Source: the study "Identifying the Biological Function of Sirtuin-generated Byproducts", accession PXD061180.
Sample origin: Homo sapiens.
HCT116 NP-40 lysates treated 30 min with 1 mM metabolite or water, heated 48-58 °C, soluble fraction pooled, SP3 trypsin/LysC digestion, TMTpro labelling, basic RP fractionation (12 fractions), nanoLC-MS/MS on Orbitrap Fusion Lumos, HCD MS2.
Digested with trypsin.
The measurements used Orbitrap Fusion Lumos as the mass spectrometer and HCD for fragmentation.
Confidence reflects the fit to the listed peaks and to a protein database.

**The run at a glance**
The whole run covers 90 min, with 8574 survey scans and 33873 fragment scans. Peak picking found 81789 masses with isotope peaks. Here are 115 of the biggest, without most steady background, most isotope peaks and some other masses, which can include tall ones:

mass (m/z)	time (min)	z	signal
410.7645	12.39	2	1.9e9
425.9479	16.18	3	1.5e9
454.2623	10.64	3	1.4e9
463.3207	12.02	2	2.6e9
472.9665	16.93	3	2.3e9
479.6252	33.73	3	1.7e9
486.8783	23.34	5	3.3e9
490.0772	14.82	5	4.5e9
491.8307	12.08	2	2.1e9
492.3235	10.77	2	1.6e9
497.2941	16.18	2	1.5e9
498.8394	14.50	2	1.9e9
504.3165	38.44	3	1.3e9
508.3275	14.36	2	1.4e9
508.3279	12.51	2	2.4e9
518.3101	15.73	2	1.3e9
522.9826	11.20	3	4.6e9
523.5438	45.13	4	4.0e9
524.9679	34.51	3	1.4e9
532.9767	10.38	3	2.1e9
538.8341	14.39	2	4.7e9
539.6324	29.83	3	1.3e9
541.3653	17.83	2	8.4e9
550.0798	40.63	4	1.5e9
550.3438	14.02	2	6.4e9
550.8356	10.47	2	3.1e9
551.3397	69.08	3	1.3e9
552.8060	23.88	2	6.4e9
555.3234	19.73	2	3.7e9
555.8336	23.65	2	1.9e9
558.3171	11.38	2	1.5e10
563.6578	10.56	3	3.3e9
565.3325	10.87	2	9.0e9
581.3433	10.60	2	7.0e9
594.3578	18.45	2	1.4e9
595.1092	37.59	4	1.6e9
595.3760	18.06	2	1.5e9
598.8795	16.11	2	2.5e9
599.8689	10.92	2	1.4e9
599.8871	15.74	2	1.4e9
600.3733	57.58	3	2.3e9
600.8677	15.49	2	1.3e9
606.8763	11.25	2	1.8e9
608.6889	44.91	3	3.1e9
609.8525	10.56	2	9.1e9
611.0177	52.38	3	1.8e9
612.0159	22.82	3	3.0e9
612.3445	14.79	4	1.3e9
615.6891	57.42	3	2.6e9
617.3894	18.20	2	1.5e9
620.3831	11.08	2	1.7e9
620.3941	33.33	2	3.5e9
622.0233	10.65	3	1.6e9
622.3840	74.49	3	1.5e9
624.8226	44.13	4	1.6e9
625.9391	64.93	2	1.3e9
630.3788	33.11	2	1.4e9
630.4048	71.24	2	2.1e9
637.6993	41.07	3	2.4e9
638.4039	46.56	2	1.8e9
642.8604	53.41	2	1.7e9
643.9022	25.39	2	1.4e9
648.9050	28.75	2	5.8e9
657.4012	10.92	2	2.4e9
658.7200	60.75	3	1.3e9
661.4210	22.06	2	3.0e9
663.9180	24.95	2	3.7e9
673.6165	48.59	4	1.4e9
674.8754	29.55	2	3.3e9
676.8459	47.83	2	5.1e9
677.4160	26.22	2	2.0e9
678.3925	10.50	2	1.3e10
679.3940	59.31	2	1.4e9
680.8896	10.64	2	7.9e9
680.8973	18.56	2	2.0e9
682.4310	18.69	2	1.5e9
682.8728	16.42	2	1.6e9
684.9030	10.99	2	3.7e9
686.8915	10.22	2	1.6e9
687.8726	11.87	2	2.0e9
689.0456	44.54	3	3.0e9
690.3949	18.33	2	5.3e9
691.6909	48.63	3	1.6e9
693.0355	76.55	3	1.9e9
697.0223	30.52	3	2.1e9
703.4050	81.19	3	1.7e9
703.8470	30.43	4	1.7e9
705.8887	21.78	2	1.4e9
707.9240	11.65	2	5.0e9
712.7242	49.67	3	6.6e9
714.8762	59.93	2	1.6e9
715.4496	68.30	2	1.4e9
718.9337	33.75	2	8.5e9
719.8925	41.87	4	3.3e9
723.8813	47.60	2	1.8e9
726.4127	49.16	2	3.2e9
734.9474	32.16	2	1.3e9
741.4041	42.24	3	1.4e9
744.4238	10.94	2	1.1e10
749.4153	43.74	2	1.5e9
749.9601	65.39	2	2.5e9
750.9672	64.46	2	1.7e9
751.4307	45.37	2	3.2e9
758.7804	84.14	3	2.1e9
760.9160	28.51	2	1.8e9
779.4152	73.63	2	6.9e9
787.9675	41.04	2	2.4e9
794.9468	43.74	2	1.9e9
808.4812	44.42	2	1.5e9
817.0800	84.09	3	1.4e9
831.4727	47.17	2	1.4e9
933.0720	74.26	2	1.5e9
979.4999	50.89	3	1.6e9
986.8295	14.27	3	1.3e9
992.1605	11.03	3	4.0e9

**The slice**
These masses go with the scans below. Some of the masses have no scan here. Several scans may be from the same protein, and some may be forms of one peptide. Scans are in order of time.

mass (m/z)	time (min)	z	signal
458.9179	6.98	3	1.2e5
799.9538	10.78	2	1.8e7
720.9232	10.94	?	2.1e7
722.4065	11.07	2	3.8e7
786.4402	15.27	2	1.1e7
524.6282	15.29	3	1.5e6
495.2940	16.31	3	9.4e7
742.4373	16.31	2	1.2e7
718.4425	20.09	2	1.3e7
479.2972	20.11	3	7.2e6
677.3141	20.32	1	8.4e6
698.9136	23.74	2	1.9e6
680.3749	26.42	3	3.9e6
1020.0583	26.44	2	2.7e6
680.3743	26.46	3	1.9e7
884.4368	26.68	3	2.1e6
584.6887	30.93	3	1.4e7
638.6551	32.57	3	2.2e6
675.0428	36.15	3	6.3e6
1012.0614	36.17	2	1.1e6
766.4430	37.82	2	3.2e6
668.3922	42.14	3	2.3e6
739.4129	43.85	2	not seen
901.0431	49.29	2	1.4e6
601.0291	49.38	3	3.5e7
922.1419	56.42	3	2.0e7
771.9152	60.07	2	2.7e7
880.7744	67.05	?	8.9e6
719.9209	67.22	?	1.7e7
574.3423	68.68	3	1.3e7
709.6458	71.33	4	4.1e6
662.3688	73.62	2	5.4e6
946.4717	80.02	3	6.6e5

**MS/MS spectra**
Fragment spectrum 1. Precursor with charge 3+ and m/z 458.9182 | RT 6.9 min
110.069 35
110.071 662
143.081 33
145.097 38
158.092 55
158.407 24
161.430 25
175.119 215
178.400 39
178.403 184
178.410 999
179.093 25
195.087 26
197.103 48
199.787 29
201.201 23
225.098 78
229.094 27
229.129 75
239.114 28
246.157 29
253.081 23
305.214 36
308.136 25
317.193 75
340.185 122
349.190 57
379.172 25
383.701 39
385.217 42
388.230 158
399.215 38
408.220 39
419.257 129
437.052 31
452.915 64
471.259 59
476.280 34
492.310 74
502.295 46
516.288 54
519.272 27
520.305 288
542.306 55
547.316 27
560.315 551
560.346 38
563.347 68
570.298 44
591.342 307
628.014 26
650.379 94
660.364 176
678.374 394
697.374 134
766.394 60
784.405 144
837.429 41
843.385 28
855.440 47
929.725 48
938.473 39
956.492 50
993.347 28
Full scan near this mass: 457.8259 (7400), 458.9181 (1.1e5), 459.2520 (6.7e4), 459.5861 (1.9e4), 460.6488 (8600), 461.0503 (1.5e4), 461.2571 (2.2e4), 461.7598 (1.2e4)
Peak assignments: y1+ +R 175.119, y2+ +A 246.157, y3+ +A 317.193, y4+ +A 388.230, y6+ +TA 560.315, y7+ +H 697.374, y7++ 349.190, y8+ +S 784.405, y9+ +A 855.440, y10+ +T 956.492, b1+ +[TMTpro]-N 419.257, b2+ +T 520.305, b3+ +A 591.342, b4+ +S 678.374, b5++ +H 408.220, y1-NH3+ 158.092, y2-NH3+ 229.129, y6-H2O+ 542.306, y7-H2O++ 340.185, y8-H2O+ 766.394, y8-H2O++ 383.701, y9-H2O+ 837.429, y10-H2O+ 938.473, b2-H2O+ 502.295, b4-H2O+ 660.364, b5-H2O++ 399.215, a2+ 492.310, a3+ 563.347, a4+ 650.379, parent-H2O+++ 452.915, internal AA 143.081, internal SH-CO 197.103, internal SH 225.098, internal HT 239.114, immonium H 110.071, whole tag 305.214
Plausible peptides: {"[TMTpro]-NTASHTAAAAR": "99%"}
Source protein: Solute carrier family 12 member 7 (SLC12A7, Q9Y666)

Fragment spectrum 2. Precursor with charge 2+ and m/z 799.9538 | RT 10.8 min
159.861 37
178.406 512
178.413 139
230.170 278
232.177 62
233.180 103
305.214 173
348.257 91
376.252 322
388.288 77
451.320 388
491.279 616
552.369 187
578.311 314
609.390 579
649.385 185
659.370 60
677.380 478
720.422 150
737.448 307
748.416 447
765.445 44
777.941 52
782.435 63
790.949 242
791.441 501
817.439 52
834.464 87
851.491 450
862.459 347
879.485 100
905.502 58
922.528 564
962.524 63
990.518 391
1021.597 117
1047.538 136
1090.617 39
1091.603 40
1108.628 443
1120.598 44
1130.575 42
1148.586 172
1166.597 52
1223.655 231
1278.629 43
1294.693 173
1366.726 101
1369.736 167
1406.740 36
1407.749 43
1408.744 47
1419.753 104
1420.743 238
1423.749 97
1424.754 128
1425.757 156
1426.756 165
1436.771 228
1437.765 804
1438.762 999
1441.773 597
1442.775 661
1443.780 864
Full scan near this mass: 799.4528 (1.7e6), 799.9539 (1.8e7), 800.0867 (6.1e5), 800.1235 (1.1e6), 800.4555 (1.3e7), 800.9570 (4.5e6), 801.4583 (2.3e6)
Peak assignments: y1+ +K[TMTpro] 451.320, y2+ +T 552.369, y3+ +G 609.390, y4+ +Q 737.448, y5+ +N 851.491, y6+ +A 922.528, y7+ +V 1021.597, y8+ +S 1108.628, y9+ +D 1223.655, b1+ +[TMTpro]-A 376.252, b2+ +D 491.279, b3+ +S 578.311, b4+ +V 677.380, b5+ +A 748.416, b6+ +N 862.459, b7+ +Q 990.518, b8+ +G 1047.538, b9+ +T 1148.586, y4-NH3+ 720.422, y5-NH3+ 834.464, y6-NH3+ 905.502, y8-H2O+ 1090.617, y8-NH3+ 1091.603, b4-H2O+ 659.370, b9-H2O+ 1130.575, a1+ 348.257, a4+ 649.385, a7+ 962.524, a9+ 1120.598, parent-H2O++ 790.949, parent-NH3++ 791.441, whole tag 305.214
Plausible peptides: {"[TMTpro]-ADSVANQGTK[TMTpro]": "99%"}
Source protein: Ribosome-binding protein 1 (RRBP1, Q9P2E9)

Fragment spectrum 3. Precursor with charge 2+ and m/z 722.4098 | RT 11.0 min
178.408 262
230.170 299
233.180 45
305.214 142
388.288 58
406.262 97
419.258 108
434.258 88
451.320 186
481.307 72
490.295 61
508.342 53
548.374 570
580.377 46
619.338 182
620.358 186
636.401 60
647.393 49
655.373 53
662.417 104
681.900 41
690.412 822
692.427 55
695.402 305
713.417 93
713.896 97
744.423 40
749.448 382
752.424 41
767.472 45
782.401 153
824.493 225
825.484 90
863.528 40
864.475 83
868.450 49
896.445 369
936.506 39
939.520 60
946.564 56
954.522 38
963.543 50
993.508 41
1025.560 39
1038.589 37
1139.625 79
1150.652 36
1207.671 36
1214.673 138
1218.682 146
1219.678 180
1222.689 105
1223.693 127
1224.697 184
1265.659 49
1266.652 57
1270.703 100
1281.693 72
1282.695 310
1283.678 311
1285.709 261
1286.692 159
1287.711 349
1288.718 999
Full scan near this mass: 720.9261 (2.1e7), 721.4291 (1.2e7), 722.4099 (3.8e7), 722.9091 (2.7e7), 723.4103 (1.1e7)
Peak assignments: y1+ +K[TMTpro] 451.320, y2+ +P 548.374, y3+ +N 662.417, y4+ +Y 825.484, y5+ +E 954.522, y6+ +A 1025.560, b1+ +[TMTpro]-N 419.258, b2+ +A 490.295, b3+ +E 619.338, b4+ +Y 782.401, b5+ +N 896.445, y5-H2O+ 936.506, a5+ 868.450, parent-NH3++ 713.896, whole tag 305.214
Plausible peptides: {"[TMTpro]-NAEYNPK[TMTpro]": "99%"}
Source protein: TATA-box-binding protein (TBP, P20226) (or a close relative)

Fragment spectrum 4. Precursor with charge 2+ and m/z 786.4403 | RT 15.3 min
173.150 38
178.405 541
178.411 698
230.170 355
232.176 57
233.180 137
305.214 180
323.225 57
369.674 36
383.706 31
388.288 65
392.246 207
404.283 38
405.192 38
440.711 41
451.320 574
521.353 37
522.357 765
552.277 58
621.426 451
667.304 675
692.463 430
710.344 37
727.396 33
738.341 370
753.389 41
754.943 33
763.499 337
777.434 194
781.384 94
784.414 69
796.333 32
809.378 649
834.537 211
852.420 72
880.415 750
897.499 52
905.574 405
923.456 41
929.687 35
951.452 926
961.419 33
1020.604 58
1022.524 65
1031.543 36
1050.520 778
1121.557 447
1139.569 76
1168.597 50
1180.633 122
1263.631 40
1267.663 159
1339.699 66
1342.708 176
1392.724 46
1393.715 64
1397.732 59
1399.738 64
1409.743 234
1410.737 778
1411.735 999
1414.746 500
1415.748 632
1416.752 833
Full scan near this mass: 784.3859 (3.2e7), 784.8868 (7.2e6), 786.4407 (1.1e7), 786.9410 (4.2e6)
Peak assignments: y1+ +K[TMTpro] 451.320, y2+ +A 522.357, y3+ +V 621.426, y4+ +A 692.463, y5+ +A 763.499, y6+ +A 834.537, y7+ +A 905.574, y8+ +D 1020.604, y9+ +C[Carbamidomethyl] 1180.633, b1+ +[TMTpro]-S 392.246, b2+ +C[Carbamidomethyl] 552.277, b3+ +D 667.304, b4+ +A 738.341, b5+ +A 809.378, b6+ +A 880.415, b7+ +A 951.452, b8+ +V 1050.520, b9+ +A 1121.557, a4+ 710.344, a5+ 781.384, a6+ 852.420, a7+ 923.456, a8+ 1022.524, parent-H2O++ 777.434, whole tag 305.214
Plausible peptides: {"[TMTpro]-SC[Carbamidomethyl]DAAAAVAK[TMTpro]": "99%"}
Source protein: CDK2-associated and cullin domain-containing protein 1 (CACUL1, Q86Y37)

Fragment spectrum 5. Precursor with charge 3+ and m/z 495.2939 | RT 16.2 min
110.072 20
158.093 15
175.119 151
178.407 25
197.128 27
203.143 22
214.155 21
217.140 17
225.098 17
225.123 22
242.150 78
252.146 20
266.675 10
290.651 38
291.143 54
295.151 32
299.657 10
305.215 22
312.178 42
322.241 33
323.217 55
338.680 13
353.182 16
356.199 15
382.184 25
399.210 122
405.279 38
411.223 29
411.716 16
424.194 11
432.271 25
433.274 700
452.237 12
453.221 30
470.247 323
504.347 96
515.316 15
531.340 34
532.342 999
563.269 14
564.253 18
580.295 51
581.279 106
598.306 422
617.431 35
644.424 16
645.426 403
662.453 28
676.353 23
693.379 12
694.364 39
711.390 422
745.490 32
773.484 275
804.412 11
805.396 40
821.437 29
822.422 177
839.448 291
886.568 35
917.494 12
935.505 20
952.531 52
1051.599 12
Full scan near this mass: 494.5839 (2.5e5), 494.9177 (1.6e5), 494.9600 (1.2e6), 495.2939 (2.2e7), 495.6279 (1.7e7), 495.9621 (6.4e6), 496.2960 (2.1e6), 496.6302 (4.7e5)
Peak assignments: y1+ +R 175.119, y2+ +H 312.178, y3+ +S 399.210, y4+ +A 470.247, y5+ +Q 598.306, y5++ 299.657, y6+ +L 711.390, y6++ 356.199, y7+ +Q 839.448, y8+ +L 952.531, y9+ +V 1051.599, b1+ +[TMTpro]-Q 433.274, b2+ +V 532.342, b3+ +L 645.426, b4+ +Q 773.484, b5+ +L 886.568, y1-NH3+ 158.093, y2-NH3+ 295.151, y3-NH3+ 382.184, y4-H2O+ 452.237, y4-NH3+ 453.221, y5-H2O+ 580.295, y5-NH3+ 581.279, y5-H2O++ 290.651, y5-NH3++ 291.143, y6-H2O+ 693.379, y6-NH3+ 694.364, y7-H2O+ 821.437, y7-NH3+ 822.422, y7-H2O++ 411.223, y7-NH3++ 411.716, y8-NH3+ 935.505, b2-NH3+ 515.316, a1+ 405.279, a2+ 504.347, a3+ 617.431, a4+ 745.490, internal LQ-CO 214.155, internal SH 225.098, internal LQ 242.150, internal QASH 424.194, immonium H 110.072, whole tag 305.215
Plausible peptides: {"[TMTpro]-QVLQLQASHR": "99%"}
Source protein: Ribosome-binding protein 1 (RRBP1, Q9P2E9)

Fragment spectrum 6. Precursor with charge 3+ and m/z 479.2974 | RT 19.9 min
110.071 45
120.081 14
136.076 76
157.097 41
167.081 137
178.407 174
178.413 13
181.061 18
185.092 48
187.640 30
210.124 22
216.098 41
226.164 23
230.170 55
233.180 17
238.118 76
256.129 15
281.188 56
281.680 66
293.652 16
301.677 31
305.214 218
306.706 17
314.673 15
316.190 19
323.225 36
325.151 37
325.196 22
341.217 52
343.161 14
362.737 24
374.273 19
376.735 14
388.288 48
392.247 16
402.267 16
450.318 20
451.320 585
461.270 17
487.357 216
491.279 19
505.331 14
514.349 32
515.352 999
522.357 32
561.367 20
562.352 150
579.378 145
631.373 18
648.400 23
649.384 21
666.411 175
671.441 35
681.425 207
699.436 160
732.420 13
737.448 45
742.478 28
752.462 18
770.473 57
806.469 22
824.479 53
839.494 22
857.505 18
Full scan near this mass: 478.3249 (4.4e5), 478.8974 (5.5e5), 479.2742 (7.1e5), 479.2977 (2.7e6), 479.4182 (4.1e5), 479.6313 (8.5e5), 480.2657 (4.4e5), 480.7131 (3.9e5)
Peak assignments: y1+ +K[TMTpro] 451.320, y1++ 226.164, y2+ +Q 579.378, y3+ +S 666.411, y4+ +A 737.448, y5+ +S 824.479, y6++ +P 461.270, b1+ +[TMTpro]-P 402.267, b2+ +L 515.352, b4+ +PS 699.436, b5+ +A 770.473, b6+ +S 857.505, y2-H2O+ 561.367, y2-NH3+ 562.352, y2-NH3++ 281.680, y3-H2O+ 648.400, y3-NH3+ 649.384, y3-NH3++ 325.196, y5-H2O+ 806.469, b4-H2O+ 681.425, b5-H2O+ 752.462, b6-H2O+ 839.494, a1+ 374.273, a2+ 487.357, a4+ 671.441, a5+ 742.478, internal PS-CO 157.097, internal PS-H2O 167.081, internal PS 185.092, internal SQ 216.098, internal PSA-H2O 238.118, internal PSA 256.129, internal PSAS 343.161, whole tag 305.214
Plausible peptides: {"[TMTpro]-PLPSASQK[TMTpro]": "99%"}
Source protein: Protein LSM14 homolog A (LSM14A, Q8ND56)

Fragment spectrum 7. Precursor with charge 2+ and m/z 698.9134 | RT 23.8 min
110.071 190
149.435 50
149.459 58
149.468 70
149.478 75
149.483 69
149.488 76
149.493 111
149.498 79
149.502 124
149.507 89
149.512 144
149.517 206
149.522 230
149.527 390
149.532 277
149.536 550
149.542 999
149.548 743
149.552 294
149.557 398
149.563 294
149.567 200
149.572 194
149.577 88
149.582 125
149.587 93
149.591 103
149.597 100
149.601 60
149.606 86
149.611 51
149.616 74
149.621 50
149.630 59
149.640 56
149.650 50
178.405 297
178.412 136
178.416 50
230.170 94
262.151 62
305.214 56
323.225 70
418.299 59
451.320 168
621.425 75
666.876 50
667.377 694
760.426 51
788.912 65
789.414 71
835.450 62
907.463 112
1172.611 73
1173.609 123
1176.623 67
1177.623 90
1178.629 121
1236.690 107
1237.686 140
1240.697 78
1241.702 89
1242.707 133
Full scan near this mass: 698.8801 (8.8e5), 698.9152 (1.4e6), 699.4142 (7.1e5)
Peak assignments: y1+ +K[TMTpro] 451.320, b5+ 760.426, whole tag 305.214
Plausible peptides: {"[TMTpro]-GNVANWK[TMTpro]": "90%"}
Source protein: Cationic amino acid transporter 2 (SLC7A2, P52569)

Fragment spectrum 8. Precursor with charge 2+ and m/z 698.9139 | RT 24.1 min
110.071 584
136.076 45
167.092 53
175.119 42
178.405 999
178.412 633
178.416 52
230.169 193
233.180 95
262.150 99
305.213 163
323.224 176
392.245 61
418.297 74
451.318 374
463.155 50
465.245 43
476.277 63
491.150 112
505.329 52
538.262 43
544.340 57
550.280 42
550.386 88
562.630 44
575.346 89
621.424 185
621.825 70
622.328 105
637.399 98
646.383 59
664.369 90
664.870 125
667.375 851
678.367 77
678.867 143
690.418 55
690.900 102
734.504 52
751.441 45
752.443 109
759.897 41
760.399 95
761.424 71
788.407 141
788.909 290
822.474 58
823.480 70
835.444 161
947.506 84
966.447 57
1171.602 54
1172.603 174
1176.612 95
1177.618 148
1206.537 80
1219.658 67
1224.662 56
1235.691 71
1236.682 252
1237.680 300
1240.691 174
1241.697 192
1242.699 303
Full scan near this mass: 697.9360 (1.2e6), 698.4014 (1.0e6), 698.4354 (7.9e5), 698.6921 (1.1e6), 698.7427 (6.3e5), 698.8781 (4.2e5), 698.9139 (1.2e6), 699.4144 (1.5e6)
Peak assignments: y1+ +K[TMTpro] 451.318, y2+ +W 637.399, y3+ +N 751.441, y4+ +A 822.474, b2+ +[TMTpro]-GN 476.277, b3+ +V 575.346, b4+ +A 646.383, whole tag 305.213
Plausible peptides: {"[TMTpro]-GNVANWK[TMTpro]": "90%"}
Source protein: Cationic amino acid transporter 2 (SLC7A2, P52569)

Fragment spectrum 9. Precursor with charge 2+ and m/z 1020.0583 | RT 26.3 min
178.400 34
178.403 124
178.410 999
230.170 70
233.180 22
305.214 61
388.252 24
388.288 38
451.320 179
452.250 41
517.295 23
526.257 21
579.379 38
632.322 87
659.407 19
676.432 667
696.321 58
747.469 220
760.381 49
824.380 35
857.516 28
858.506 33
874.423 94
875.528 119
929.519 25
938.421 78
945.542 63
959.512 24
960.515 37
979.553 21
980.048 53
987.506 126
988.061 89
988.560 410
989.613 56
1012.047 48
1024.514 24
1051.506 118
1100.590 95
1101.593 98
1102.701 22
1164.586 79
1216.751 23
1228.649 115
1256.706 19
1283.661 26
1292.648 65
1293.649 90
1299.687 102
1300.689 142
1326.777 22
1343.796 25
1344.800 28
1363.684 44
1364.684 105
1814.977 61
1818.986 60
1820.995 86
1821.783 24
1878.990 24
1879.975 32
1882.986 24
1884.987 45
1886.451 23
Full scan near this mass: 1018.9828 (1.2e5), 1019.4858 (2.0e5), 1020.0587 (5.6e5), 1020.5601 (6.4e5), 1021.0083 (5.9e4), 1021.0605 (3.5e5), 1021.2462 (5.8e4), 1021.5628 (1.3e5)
Peak assignments: y1+ +K[TMTpro] 451.320, y2+ +Q 579.379, y3+ +P 676.432, y4+ +A 747.469, y5+ +Q 875.528, y9+ 1343.796, b1+ +[TMTpro]-M[Oxidation] 452.250, b3+ +ED 696.321, b4+ +Q 824.380, b5+ +N 938.421, b6+ +I 1051.506, b7+ +I 1164.586, b8+ +Q 1292.648, b9+ +A 1363.684, y3-NH3+ 659.407, y5-NH3+ 858.506, y9-NH3+ 1326.777, b2-CH4SO+ 517.295, b3-CH4SO+ 632.322, b4-CH4SO+ 760.381, b5-CH4SO+ 874.423, b6-CH4SO+ 987.506, b7-CH4SO+ 1100.590, b8-CH4SO+ 1228.649, b9-CH4SO+ 1299.687, parent-CH4SO++ 988.061, whole tag 305.214, b7-CH4SO+ M+1 1101.593, b8+ M+1 1293.649, b9-CH4SO+ M+1 1300.689, y9+ M+1 1344.800
Plausible peptides: {"[TMTpro]-M[Oxidation]EDQNIIQAPQK[TMTpro]": "99%"}
Source protein: WASH complex subunit 2A (WASHC2A, Q641Q2) (or a close relative)

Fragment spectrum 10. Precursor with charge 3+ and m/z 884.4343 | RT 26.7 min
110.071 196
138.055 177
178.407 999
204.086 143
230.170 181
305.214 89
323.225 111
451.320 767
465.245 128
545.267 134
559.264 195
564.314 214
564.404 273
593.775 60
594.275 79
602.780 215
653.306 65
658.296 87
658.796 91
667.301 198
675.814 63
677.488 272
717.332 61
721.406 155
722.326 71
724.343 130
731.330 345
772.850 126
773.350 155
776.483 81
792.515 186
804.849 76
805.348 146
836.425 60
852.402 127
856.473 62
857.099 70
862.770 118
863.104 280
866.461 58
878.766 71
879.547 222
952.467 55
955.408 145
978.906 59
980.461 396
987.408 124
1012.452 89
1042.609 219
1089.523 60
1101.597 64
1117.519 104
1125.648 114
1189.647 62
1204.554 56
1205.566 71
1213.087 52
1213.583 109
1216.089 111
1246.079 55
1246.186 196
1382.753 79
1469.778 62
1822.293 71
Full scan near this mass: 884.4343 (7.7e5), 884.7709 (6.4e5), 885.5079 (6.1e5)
Peak assignments: y1+ +K[TMTpro] 451.320, y2+ +I 564.404, y3+ +L 677.488, y4+ +D 792.515, y5+ +S 879.547, y6+ +Y 1042.609, y7+ +M[Oxidation] 1189.647, b1+ +[TMTpro]-C[Carbamidomethyl] 465.245, b2+ +V 564.314, b3+ +C[Carbamidomethyl] 724.343, b4+ +Q 852.402, b5+ +Q 980.461, b6+ +H 1117.519, b6++ 559.264, b7+ +S 1204.554, b7++ 602.780, b8++ +E 667.301, b9++ +Q 731.330, b10++ +M[Oxidation] 804.849, b13++ +YSD 987.408, y7-CH4SO+ 1125.648, y9-CH4SO+ 1382.753, y10-CH4SO+ 1469.778, b7-H2O++ 593.775, b8-H2O++ 658.296, b9-H2O++ 722.326, a5+ 952.467, a6+ 1089.523, parent-CH4SO+++ 862.770, immonium H 110.071, whole tag 305.214, b7-H2O++ M+1 594.275, b8-H2O++ M+1 658.796, b10++ M+1 805.348, parent-CH4SO+++ M+1 863.104, b7+ M+1 1205.566
Plausible peptides: {"[TMTpro]-C[Carbamidomethyl]VC[Carbamidomethyl]QQHSEQM[Oxidation]YSDLIK[TMTpro] selected as M+1": "99%"}
Source protein: CDK2-associated and cullin domain-containing protein 1 (CACUL1, Q86Y37)

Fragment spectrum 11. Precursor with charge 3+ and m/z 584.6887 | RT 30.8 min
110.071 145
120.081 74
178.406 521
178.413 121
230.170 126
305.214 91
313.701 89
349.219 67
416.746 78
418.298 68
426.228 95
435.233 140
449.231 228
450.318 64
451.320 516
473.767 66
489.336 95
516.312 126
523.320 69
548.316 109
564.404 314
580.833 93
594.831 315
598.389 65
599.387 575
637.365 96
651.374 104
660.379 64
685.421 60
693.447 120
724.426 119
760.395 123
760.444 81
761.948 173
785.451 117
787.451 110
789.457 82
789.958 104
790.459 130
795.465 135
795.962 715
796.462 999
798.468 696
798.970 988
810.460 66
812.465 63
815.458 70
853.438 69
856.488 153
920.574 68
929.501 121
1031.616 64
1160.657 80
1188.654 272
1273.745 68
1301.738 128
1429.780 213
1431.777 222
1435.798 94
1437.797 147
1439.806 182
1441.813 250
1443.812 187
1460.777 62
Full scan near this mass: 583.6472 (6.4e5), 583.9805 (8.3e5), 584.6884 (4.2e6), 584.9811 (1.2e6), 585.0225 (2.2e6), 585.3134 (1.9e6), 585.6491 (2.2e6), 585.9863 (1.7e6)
Peak assignments: y1+ +K[TMTpro] 451.320, y2+ +L 564.404, y3+ +E 693.447, y5+ +NL 920.574, b1+ +[TMTpro]-L 418.298, b4++ +REE 416.746, b5++ +N 473.767, b7+ +LE 1188.654, b7++ 594.831, b8+ +L 1301.738, b8++ 651.374, y6-H2O++ 516.312, y7-H2O+ 1160.657, y7-H2O++ 580.833, b4-NH3+ 815.458, b5-NH3+ 929.501, a8+ 1273.745, whole tag 305.214
Plausible peptides: {"[TMTpro]-LREENLELK[TMTpro]": "99%"}
Source protein: TNFAIP3-interacting protein 1 (TNIP1, Q15025)

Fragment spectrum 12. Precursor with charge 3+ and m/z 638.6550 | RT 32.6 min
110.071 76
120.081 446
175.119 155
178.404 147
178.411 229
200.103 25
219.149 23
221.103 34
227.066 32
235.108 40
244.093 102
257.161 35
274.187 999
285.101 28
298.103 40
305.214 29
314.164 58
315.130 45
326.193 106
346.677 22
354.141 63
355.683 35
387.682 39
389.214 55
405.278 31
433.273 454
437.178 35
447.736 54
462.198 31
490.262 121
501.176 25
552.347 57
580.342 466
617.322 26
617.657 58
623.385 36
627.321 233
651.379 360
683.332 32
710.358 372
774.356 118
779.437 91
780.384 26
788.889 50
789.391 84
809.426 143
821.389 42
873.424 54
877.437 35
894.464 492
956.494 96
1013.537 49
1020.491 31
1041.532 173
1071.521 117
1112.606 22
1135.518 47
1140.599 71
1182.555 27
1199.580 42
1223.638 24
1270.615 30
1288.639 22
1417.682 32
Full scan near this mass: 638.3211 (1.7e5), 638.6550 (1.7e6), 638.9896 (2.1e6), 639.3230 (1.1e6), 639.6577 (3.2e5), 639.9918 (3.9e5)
Peak assignments: y1+ +R 175.119, y2+ +V 274.187, y3+ +D 389.214, y4+ +T 490.262, y5+ +H 627.321, y5++ 314.164, y6+ +M[Oxidation] 774.356, y6++ 387.682, y7+ +V 873.424, y8+ +F 1020.491, y9+ +D 1135.518, b1+ +[TMTpro]-Q 433.273, b2+ +F 580.342, b3+ +A 651.379, b4+ +Q 779.437, b5+ +D 894.464, b6+ +F 1041.532, b7+ +V 1140.599, y2-NH3+ 257.161, y6-CH4SO+ 710.358, y6-CH4SO++ 355.683, y7-CH4SO+ 809.426, y8-CH4SO+ 956.494, y9-CH4SO+ 1071.521, y10-CH4SO+ 1199.580, y12-CH4SO+ 1417.682, b5-NH3+ 877.437, b8-CH4SO+ 1223.638, b8-NH3+ 1270.615, a1+ 405.278, a2+ 552.347, a3+ 623.385, a6+ 1013.537, a7+ 1112.606, parent-CH4SO+++ 617.322, internal AQ 200.103, internal QD 244.093, internal M[Oxidation]H 285.101, internal AQD 315.130, internal HTD 354.141, internal FAQD 462.198, internal M[Oxidation]HTD 501.176, immonium H 110.071, immonium F 120.081, whole tag 305.214
Plausible peptides: {"[TMTpro]-QFAQDFVM[Oxidation]HTDVR": "99%"}
Source protein: Protein arginine N-methyltransferase 3 (PRMT3, O60678)

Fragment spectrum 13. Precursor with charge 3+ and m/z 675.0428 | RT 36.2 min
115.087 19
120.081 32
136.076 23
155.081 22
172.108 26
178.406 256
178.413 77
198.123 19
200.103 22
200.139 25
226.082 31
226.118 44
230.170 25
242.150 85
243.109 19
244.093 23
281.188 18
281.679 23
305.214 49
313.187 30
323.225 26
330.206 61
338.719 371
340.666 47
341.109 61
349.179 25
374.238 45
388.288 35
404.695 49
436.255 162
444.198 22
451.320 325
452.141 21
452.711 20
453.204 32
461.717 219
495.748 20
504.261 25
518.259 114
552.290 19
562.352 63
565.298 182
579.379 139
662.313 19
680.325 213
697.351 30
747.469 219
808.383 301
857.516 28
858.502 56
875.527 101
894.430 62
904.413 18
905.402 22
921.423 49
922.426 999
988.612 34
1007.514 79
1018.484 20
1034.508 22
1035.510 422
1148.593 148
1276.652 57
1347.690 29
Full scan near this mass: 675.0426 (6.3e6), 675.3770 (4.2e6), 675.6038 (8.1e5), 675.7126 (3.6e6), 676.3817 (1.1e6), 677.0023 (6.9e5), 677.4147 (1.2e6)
Against scan 9, the neutral mass is about 16.00 Da lighter. The peaks in common include that scan's y1+, y2+, y4+ and y5+. Shifted by that mass: scan 9's b1+ to 436.255, b3+ to 680.325, b4+ to 808.383, b5+ to 922.426, b6+ to 1035.510.
Peak assignments: y1+ +K[TMTpro] 451.320, y2+ +Q 579.379, y3++ +P 338.719, y4+ +A 747.469, y4++ 374.238, y5+ +Q 875.527, y6+ +I 988.612, b1+ +[TMTpro]-M 436.255, b2+ +E 565.298, b3+ +D 680.325, b4+ +Q 808.383, b5+ +N 922.426, b6+ +I 1035.510, b7+ +I 1148.593, b8+ +Q 1276.652, b9+ +A 1347.690, y2-NH3+ 562.352, y2-NH3++ 281.679, y3-NH3++ 330.206, y5-NH3+ 858.502, b3-H2O+ 662.313, b5-H2O+ 904.413, b5-NH3+ 905.402, b6-NH3+ 1018.484, a5+ 894.430, a6+ 1007.514, internal QA-CO 172.108, internal PQ-CO 198.123, internal QA 200.103, internal PQ 226.118, internal IQ 242.150, internal QN 243.109, internal DQ 244.093, internal IQA 313.187, whole tag 305.214
Plausible peptides: {"[TMTpro]-MEDQNIIQAPQK[TMTpro]": "99%"}
Source protein: WASH complex subunit 2A (WASHC2A, Q641Q2) (or a close relative)

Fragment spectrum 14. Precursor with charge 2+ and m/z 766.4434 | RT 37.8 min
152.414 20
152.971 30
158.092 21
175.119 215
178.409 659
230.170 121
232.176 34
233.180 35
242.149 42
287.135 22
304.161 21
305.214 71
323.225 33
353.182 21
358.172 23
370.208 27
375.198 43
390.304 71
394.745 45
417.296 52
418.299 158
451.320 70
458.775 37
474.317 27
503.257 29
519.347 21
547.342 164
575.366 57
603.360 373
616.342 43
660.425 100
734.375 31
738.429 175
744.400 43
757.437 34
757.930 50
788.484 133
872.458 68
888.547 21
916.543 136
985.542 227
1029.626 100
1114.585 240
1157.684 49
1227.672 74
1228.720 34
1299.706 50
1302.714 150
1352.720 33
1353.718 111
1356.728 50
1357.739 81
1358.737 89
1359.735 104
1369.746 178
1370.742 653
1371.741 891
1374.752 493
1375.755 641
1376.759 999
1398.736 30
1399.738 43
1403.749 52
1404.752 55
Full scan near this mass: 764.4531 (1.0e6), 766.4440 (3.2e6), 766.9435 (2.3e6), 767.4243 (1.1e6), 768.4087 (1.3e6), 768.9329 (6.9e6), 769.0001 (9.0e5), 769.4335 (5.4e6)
Peak assignments: y1+ +R 175.119, y2+ +E 304.161, y3+ +A 375.198, y4+ +Q 503.257, y5+ +L 616.342, y6+ +Q 744.400, y7+ +Q 872.458, y8+ +L 985.542, y9+ +E 1114.585, b1+ +[TMTpro]-L 418.299, b2+ +E 547.342, b3+ +L 660.425, b4+ +Q 788.484, b5+ +Q 916.543, b6+ +L 1029.626, b7+ +Q 1157.684, b8+ +A 1228.720, y1-NH3+ 158.092, y2-NH3+ 287.135, y3-NH3+ 358.172, a1+ 390.304, a2+ 519.347, a5+ 888.547, parent-H2O++ 757.437, parent-NH3++ 757.930, internal LQQ 370.208, whole tag 305.214
Plausible peptides: {"[TMTpro]-LELQQLQAER": "99%"}
Source protein: Nestin (NES, P48681)

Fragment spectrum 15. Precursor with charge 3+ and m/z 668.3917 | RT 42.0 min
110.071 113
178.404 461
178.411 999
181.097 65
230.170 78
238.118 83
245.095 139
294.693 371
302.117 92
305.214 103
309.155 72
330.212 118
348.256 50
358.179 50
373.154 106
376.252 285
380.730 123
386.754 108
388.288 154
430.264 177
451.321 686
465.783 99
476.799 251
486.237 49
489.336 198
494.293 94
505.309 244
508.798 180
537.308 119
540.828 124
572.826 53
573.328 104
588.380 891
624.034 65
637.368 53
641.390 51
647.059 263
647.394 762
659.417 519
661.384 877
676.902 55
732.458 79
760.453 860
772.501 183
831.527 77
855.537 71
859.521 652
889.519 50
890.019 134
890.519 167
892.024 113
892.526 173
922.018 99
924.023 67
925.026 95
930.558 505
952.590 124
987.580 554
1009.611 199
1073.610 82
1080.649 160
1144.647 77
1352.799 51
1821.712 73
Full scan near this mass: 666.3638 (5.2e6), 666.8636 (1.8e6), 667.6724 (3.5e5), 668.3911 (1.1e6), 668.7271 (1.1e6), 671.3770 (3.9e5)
Peak assignments: y1+ +K[TMTpro] 451.321, y2+ +H 588.380, y2++ 294.693, y3+ +A 659.417, y3++ 330.212, y4+ +L 772.501, y4++ 386.754, y6++ +PM[Oxidation] 508.798, y7+ +G 1073.610, y7++ 537.308, y8+ +A 1144.647, y8++ 572.826, b1+ +[TMTpro]-A 376.252, b2+ +I 489.336, b4+ +GD 661.384, b5+ +V 760.453, b6+ +V 859.521, b7+ +A 930.558, b8+ +G 987.580, y5-CH4SO+ 855.537, y6-CH4SO+ 952.590, y6-CH4SO++ 476.799, y7-CH4SO+ 1009.611, y7-CH4SO++ 505.309, y8-CH4SO+ 1080.649, y8-CH4SO++ 540.828, a1+ 348.256, a5+ 732.458, a6+ 831.527, parent-CH4SO+++ 647.059, internal PM[Oxidation] 245.095, internal GPM[Oxidation] 302.117, internal PM[Oxidation]L 358.179, internal AGPM[Oxidation] 373.154, immonium H 110.071, whole tag 305.214
Plausible peptides: {"[TMTpro]-AIGDVVAGPM[Oxidation]LAHK[TMTpro]": "95%"}
Source protein: Dihydrolipoyl dehydrogenase, mitochondrial (DLD, P09622)

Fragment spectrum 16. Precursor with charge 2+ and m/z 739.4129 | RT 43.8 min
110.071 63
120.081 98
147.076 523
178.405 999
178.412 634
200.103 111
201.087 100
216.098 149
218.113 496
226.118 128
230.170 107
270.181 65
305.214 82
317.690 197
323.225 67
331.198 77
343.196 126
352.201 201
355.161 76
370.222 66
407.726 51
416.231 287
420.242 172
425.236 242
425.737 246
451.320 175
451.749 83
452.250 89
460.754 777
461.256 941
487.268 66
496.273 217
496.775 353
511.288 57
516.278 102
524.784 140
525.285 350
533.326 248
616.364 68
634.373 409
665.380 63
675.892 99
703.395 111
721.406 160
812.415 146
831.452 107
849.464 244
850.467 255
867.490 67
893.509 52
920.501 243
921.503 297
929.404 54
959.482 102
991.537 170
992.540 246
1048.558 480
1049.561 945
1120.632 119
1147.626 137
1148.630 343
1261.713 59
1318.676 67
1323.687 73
Peak assignments: y1+ +Q 147.076, y2+ +A 218.113, y3+ +L 331.198, b1+ +[TMTpro]-D 420.242, b2+ +I 533.326, b3+ +T 634.373, b4+ +S 721.406, b5+ +Q 849.464, b6+ +A 920.501, b7+ +A 991.537, b8+ +G 1048.558, b9+ +V 1147.626, y2-H2O+ 200.103, y2-NH3+ 201.087, b3-H2O+ 616.364, b4-H2O+ 703.395, b5-H2O+ 831.452, internal GVL 270.181, whole tag 305.214, b5+ M+1 850.467
Plausible peptides: {"[TMTpro]-DITSQAAGVLAQ": "99%"}
Source protein: RING finger protein 141 (RNF141, Q8WVD5)

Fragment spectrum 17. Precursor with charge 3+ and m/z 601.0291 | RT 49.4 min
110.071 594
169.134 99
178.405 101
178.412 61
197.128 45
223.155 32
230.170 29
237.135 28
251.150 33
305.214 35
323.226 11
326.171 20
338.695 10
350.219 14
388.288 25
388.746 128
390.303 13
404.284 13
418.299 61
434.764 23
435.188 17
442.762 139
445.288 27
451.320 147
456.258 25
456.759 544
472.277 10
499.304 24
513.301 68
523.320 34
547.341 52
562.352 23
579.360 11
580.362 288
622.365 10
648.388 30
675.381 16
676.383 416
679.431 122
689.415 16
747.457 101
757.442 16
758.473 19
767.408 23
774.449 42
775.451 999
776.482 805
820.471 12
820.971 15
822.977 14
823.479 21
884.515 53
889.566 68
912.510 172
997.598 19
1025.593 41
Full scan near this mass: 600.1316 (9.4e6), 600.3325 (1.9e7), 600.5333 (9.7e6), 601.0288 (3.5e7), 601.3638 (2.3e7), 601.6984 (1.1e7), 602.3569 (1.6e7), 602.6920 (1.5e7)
Peak assignments: y1+ +K[TMTpro] 451.320, y2+ +E 580.362, y3+ +V 679.431, y4+ +P 776.482, y4++ 388.746, y5+ +L 889.566, y5++ 445.288, b1+ +[TMTpro]-I 418.299, b2+ +E 547.341, b3+ +E 676.383, b4+ +V 775.451, b5+ +H 912.510, b5++ 456.759, b6+ +L 1025.593, b6++ 513.301, y2-H2O+ 562.352, y4-H2O+ 758.473, b4-H2O+ 757.442, a1+ 390.303, a3+ 648.388, a4+ 747.457, a5+ 884.515, a6+ 997.598, internal PV-CO 169.134, internal PV 197.128, internal HL-CO 223.155, internal VH 237.135, internal HL 251.150, internal PVE 326.171, internal VHL 350.219, immonium H 110.071, whole tag 305.214
Plausible peptides: {"[TMTpro]-IEEVHLPVEK[TMTpro]": "99%"}
Source protein: Protein arginine N-methyltransferase 3 (PRMT3, O60678)

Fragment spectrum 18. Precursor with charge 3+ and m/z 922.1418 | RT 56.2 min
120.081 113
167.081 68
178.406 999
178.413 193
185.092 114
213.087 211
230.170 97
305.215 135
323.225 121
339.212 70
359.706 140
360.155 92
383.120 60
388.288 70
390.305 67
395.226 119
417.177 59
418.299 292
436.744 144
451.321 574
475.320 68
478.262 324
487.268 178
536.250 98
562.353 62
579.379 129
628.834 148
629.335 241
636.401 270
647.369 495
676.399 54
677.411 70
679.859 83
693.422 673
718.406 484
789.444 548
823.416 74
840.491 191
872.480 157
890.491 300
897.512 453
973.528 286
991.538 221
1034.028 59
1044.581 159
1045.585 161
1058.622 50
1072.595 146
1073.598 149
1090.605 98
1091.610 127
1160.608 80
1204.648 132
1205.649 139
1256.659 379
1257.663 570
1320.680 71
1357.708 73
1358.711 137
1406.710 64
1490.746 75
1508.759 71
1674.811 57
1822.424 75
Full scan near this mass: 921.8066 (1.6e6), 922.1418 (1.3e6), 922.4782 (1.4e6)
Peak assignments: no ion series assigned
Plausible peptides: no peptide assigned

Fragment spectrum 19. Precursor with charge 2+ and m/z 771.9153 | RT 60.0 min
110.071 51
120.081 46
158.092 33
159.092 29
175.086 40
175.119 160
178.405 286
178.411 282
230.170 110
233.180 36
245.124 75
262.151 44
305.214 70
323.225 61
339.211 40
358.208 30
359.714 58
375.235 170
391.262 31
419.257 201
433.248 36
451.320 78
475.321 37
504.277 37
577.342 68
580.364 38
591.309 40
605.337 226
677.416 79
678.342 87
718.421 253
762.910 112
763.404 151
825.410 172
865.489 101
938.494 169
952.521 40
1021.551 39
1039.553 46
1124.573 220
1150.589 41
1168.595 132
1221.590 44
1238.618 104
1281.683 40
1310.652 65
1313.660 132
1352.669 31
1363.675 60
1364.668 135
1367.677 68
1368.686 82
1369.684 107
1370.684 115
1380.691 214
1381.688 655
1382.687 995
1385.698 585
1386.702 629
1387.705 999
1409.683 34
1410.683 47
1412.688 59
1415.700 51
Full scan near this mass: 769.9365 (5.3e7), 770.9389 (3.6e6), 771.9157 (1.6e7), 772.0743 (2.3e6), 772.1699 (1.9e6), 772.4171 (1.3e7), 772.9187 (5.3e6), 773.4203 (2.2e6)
Peak assignments: y1+ +R 175.119, y2+ +S 262.151, y3+ +L 375.235, y4+ +E 504.277, y5+ +S 591.309, y6+ +S 678.342, y7+ +F 825.410, y8+ +I 938.494, y9+ +W 1124.573, b1+ +[TMTpro]-N 419.257, b2+ +W 605.337, b3+ +I 718.421, b4+ +F 865.489, b5+ +S 952.521, b6+ +S 1039.553, b7+ +E 1168.595, b8+ +L 1281.683, y1-NH3+ 158.092, y2-NH3+ 245.124, y3-NH3+ 358.208, b6-H2O+ 1021.551, b7-H2O+ 1150.589, a1+ 391.262, a2+ 577.342, parent-H2O++ 762.910, parent-NH3++ 763.404, immonium F 120.081, immonium W 159.092, whole tag 305.214
Plausible peptides: {"[TMTpro]-NWIFSSELSR": "99%"}
Source protein: Nuclear cap-binding protein subunit 1 (NCBP1, Q09161)

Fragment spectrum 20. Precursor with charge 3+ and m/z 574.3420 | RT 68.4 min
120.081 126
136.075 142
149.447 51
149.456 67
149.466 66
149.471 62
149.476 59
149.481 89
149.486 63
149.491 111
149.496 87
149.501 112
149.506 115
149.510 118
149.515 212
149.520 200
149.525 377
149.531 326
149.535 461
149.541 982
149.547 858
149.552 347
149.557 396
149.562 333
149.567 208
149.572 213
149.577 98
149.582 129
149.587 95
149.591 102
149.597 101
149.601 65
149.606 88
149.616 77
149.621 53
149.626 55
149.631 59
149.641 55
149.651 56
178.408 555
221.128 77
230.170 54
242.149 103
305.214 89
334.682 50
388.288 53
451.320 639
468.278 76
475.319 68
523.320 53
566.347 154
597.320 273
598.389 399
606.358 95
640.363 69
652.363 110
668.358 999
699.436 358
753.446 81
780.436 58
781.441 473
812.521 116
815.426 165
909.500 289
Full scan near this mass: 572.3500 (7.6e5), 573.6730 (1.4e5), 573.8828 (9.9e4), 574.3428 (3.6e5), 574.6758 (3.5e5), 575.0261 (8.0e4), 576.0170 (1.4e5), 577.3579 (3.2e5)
Peak assignments: y1+ +K[TMTpro] 451.320, y2+ +F 598.389, y3+ +T 699.436, y4+ +L 812.521, b1+ +[TMTpro]-Y 468.278, b2+ +E 597.320, b3+ +A 668.358, b4+ +I 781.441, b5+ +Q 909.500, a3+ 640.363, a4+ 753.446, immonium F 120.081, immonium Y 136.075, whole tag 305.214
Plausible peptides: {"[TMTpro]-YEAIQLTFK[TMTpro]": "99%"}
Source protein: Structural maintenance of chromosomes protein 3 (SMC3, Q9UQE7)

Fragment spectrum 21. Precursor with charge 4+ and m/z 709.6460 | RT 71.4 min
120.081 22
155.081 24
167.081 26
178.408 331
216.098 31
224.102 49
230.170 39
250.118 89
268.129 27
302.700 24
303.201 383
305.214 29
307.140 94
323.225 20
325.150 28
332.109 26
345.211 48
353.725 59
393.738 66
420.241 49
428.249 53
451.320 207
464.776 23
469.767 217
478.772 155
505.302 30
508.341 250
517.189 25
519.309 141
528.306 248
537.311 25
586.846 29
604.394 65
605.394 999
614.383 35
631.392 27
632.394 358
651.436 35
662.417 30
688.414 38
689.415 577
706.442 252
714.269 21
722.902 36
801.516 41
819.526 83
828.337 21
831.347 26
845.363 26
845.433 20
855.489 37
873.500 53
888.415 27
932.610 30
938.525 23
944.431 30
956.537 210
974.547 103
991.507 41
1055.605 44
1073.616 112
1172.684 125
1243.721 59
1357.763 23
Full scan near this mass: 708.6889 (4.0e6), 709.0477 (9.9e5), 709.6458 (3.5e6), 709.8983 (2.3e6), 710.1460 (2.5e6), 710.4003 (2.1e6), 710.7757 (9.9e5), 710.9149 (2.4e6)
Peak assignments: y1+ +K[TMTpro] 451.320, y2+ +G 508.341, y3+ +P 605.394, y3++ 303.201, y4+ +T 706.442, y4++ 353.725, y5+ +L 819.526, y6+ +L 932.610, b1+ +[TMTpro]-D 420.241, b2+ +V 519.309, b3+ +L 632.394, b4+ +G 689.415, b6+ +PS 873.500, b7+ +T 974.547, b8+ +V 1073.616, b9+ +V 1172.684, b10+ +A 1243.721, b11+ +N 1357.763, y4-NH3++ 345.211, y5-H2O+ 801.516, b3-H2O+ 614.383, b6-H2O+ 855.489, b7-H2O+ 956.537, b8-H2O+ 1055.605, a3+ 604.394, internal GP 155.081, internal SQ 216.098, internal SDE 332.109, whole tag 305.214
Plausible peptides: {"[TMTpro]-DVLGPSTVVANSDESQLLTPGK[TMTpro]": "99%"}
Source protein: Oxysterol-binding protein-related protein 8 (OSBPL8, Q9BZF1)

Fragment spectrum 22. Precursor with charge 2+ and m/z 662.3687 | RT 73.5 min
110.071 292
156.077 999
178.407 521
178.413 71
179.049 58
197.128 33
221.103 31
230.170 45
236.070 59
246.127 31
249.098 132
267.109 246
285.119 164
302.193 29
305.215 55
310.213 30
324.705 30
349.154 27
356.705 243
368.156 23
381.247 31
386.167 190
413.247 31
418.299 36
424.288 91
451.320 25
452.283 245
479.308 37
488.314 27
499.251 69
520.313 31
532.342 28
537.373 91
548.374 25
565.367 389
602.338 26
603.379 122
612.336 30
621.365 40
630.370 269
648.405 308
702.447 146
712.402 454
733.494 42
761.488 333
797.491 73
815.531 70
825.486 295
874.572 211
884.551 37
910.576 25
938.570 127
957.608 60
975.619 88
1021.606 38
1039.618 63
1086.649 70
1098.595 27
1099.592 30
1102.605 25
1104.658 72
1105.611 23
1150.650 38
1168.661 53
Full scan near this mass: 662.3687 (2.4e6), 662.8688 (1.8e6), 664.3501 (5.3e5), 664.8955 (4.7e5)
Peak assignments: y1+ +H 156.077, y2+ +E 285.119, y3+ +T 386.167, y4+ +L 499.251, y5+ +I 612.336, b1+ +[TMTpro]-F 452.283, b2+ +I 565.367, b3+ +M[Oxidation] 712.402, b4+ +I 825.486, b5+ +L 938.570, b6+ +T 1039.618, b7+ +E 1168.661, y2-H2O+ 267.109, y3-H2O+ 368.156, b3-CH4SO+ 648.405, b4-CH4SO+ 761.488, b5-CH4SO+ 874.572, b6-CH4SO+ 975.619, b6-H2O+ 1021.606, b7-CH4SO+ 1104.658, b7-H2O+ 1150.650, a1+ 424.288, a2+ 537.373, a4+ 797.491, a5+ 910.576, parent-CH4SO++ 630.370, immonium H 110.071, whole tag 305.215
Plausible peptides: {"[TMTpro]-FIM[Oxidation]ILTEH": "99%"}
Source protein: Nuclear cap-binding protein subunit 1 (NCBP1, Q09161)

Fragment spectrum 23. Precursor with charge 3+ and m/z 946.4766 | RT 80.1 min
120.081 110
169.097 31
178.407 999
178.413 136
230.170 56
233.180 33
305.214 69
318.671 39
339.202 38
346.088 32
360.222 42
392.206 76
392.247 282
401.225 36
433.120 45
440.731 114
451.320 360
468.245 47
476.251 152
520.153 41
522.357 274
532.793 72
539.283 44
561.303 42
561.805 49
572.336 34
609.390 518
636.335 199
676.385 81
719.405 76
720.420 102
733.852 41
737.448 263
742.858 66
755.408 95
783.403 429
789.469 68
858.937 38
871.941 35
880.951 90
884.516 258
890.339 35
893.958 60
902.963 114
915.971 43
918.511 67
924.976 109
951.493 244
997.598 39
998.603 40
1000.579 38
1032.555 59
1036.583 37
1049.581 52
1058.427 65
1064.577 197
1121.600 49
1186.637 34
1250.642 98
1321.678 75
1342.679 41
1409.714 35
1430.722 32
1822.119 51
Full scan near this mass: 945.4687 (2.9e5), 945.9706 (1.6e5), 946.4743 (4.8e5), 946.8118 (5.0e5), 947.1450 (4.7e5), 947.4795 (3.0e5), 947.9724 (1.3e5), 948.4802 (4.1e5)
Peak assignments: y1+ +K[TMTpro] 451.320, y2+ +A 522.357, y3+ +S 609.390, y4+ +Q 737.448, y5+ +F 884.516, y6+ +L 997.598, y9+ +DDD 1342.679, b1+ +[TMTpro]-S 392.247, b3+ +PM[Oxidation] 636.335, b4+ +F 783.403, b6+ +PA 951.493, b7+ +L 1064.577, b8+ +G 1121.600, b9+ +E 1250.642, b10+ +A 1321.678, y4-NH3+ 720.420, y4-H2O++ 360.222, b3-CH4SO+ 572.336, b4-CH4SO+ 719.405, b7-CH4SO+ 1000.579, b9-CH4SO+ 1186.637, a4+ 755.408, a7+ 1036.583, internal PA 169.097, internal PALG 339.202, internal DDD 346.088, internal SDDD 433.120, internal PALGE 468.245, internal LFQS 476.251, internal PALGEA 539.283, immonium F 120.081, whole tag 305.214, y6+ M+1 998.603
Plausible peptides: {"[TMTpro]-SPM[Oxidation]FPALGEASSDDDLFQSAK[TMTpro]": "95%"}
Source protein: WASH complex subunit 2A (WASHC2A, Q641Q2) (or a close relative)

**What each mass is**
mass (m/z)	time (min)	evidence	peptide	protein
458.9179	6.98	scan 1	[TMTpro]-NTASHTAAAAR	SLC12A7
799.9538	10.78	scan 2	[TMTpro]-ADSVANQGTK[TMTpro]	RRBP1
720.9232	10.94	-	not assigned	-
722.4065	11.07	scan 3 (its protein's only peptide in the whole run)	[TMTpro]-NAEYNPK[TMTpro]	TBP (or a close relative) (rests on one peptide)
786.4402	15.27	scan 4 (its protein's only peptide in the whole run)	[TMTpro]-SC[Carbamidomethyl]DAAAAVAK[TMTpro]	CACUL1 (rests on one peptide)
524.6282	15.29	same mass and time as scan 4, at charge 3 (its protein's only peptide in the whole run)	[TMTpro]-SC[Carbamidomethyl]DAAAAVAK[TMTpro]	CACUL1 (rests on one peptide)
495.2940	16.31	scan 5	[TMTpro]-QVLQLQASHR	RRBP1
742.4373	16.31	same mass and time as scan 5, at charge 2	[TMTpro]-QVLQLQASHR	RRBP1
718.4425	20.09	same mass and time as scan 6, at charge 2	[TMTpro]-PLPSASQK[TMTpro]	LSM14A
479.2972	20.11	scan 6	[TMTpro]-PLPSASQK[TMTpro]	LSM14A
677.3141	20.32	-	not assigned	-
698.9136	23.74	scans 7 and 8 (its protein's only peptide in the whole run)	[TMTpro]-GNVANWK[TMTpro]	SLC7A2 (rests on one peptide)
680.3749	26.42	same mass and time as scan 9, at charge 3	[TMTpro]-M[Oxidation]EDQNIIQAPQK[TMTpro]	WASHC2A (or a close relative)
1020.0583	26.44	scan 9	[TMTpro]-M[Oxidation]EDQNIIQAPQK[TMTpro]	WASHC2A (or a close relative)
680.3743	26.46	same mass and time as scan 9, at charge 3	[TMTpro]-M[Oxidation]EDQNIIQAPQK[TMTpro]	WASHC2A (or a close relative)
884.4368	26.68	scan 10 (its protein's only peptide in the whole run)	[TMTpro]-C[Carbamidomethyl]VC[Carbamidomethyl]QQHSEQM[Oxidation]YSDLIK[TMTpro] selected as M+1	CACUL1 (rests on one peptide)
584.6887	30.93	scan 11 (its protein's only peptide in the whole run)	[TMTpro]-LREENLELK[TMTpro]	TNIP1 (rests on one peptide)
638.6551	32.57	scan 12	[TMTpro]-QFAQDFVM[Oxidation]HTDVR	PRMT3
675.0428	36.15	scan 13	[TMTpro]-MEDQNIIQAPQK[TMTpro]	WASHC2A (or a close relative)
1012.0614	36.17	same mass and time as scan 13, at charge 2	[TMTpro]-MEDQNIIQAPQK[TMTpro]	WASHC2A (or a close relative)
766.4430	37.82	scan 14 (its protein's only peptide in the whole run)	[TMTpro]-LELQQLQAER	NES (rests on one peptide)
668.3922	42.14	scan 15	[TMTpro]-AIGDVVAGPM[Oxidation]LAHK[TMTpro]	DLD
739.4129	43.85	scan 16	[TMTpro]-DITSQAAGVLAQ	RNF141
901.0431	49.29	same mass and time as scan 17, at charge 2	[TMTpro]-IEEVHLPVEK[TMTpro]	PRMT3
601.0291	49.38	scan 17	[TMTpro]-IEEVHLPVEK[TMTpro]	PRMT3
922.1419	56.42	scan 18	not assigned	-
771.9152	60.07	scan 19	[TMTpro]-NWIFSSELSR	NCBP1
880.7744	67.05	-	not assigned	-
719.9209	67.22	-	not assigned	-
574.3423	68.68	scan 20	[TMTpro]-YEAIQLTFK[TMTpro]	SMC3
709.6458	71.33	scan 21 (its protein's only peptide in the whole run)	[TMTpro]-DVLGPSTVVANSDESQLLTPGK[TMTpro]	OSBPL8 (rests on one peptide)
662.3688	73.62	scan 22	[TMTpro]-FIM[Oxidation]ILTEH	NCBP1
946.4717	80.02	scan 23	[TMTpro]-SPM[Oxidation]FPALGEASSDDDLFQSAK[TMTpro]	WASHC2A (or a close relative)

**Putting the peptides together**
- Scans 2 and 5: 2 peptides of Ribosome-binding protein 1 (RRBP1, Q9P2E9). These scans cover residues 550-559 and 865-874 of its 1410 residues.
- Scans 4 and 10: 2 peptides of CDK2-associated and cullin domain-containing protein 1 (CACUL1, Q86Y37). These scans cover residues 93-102 and 170-185 of its 369 residues.
- Scans 9, 13 and 23: 2 peptides of WASH complex subunit 2A (WASHC2A, Q641Q2). These scans cover residues 811-822 and 1169-1189 of its 1341 residues. Each could also come from a close relative.
- Scans 12 and 17: 2 peptides of Protein arginine N-methyltransferase 3 (PRMT3, O60678). These scans cover residues 188-200 and 313-322 of its 531 residues.
- Scans 19 and 22: 2 peptides of Nuclear cap-binding protein subunit 1 (NCBP1, Q09161). These scans cover residues 621-630 and 717-724 of its 790 residues.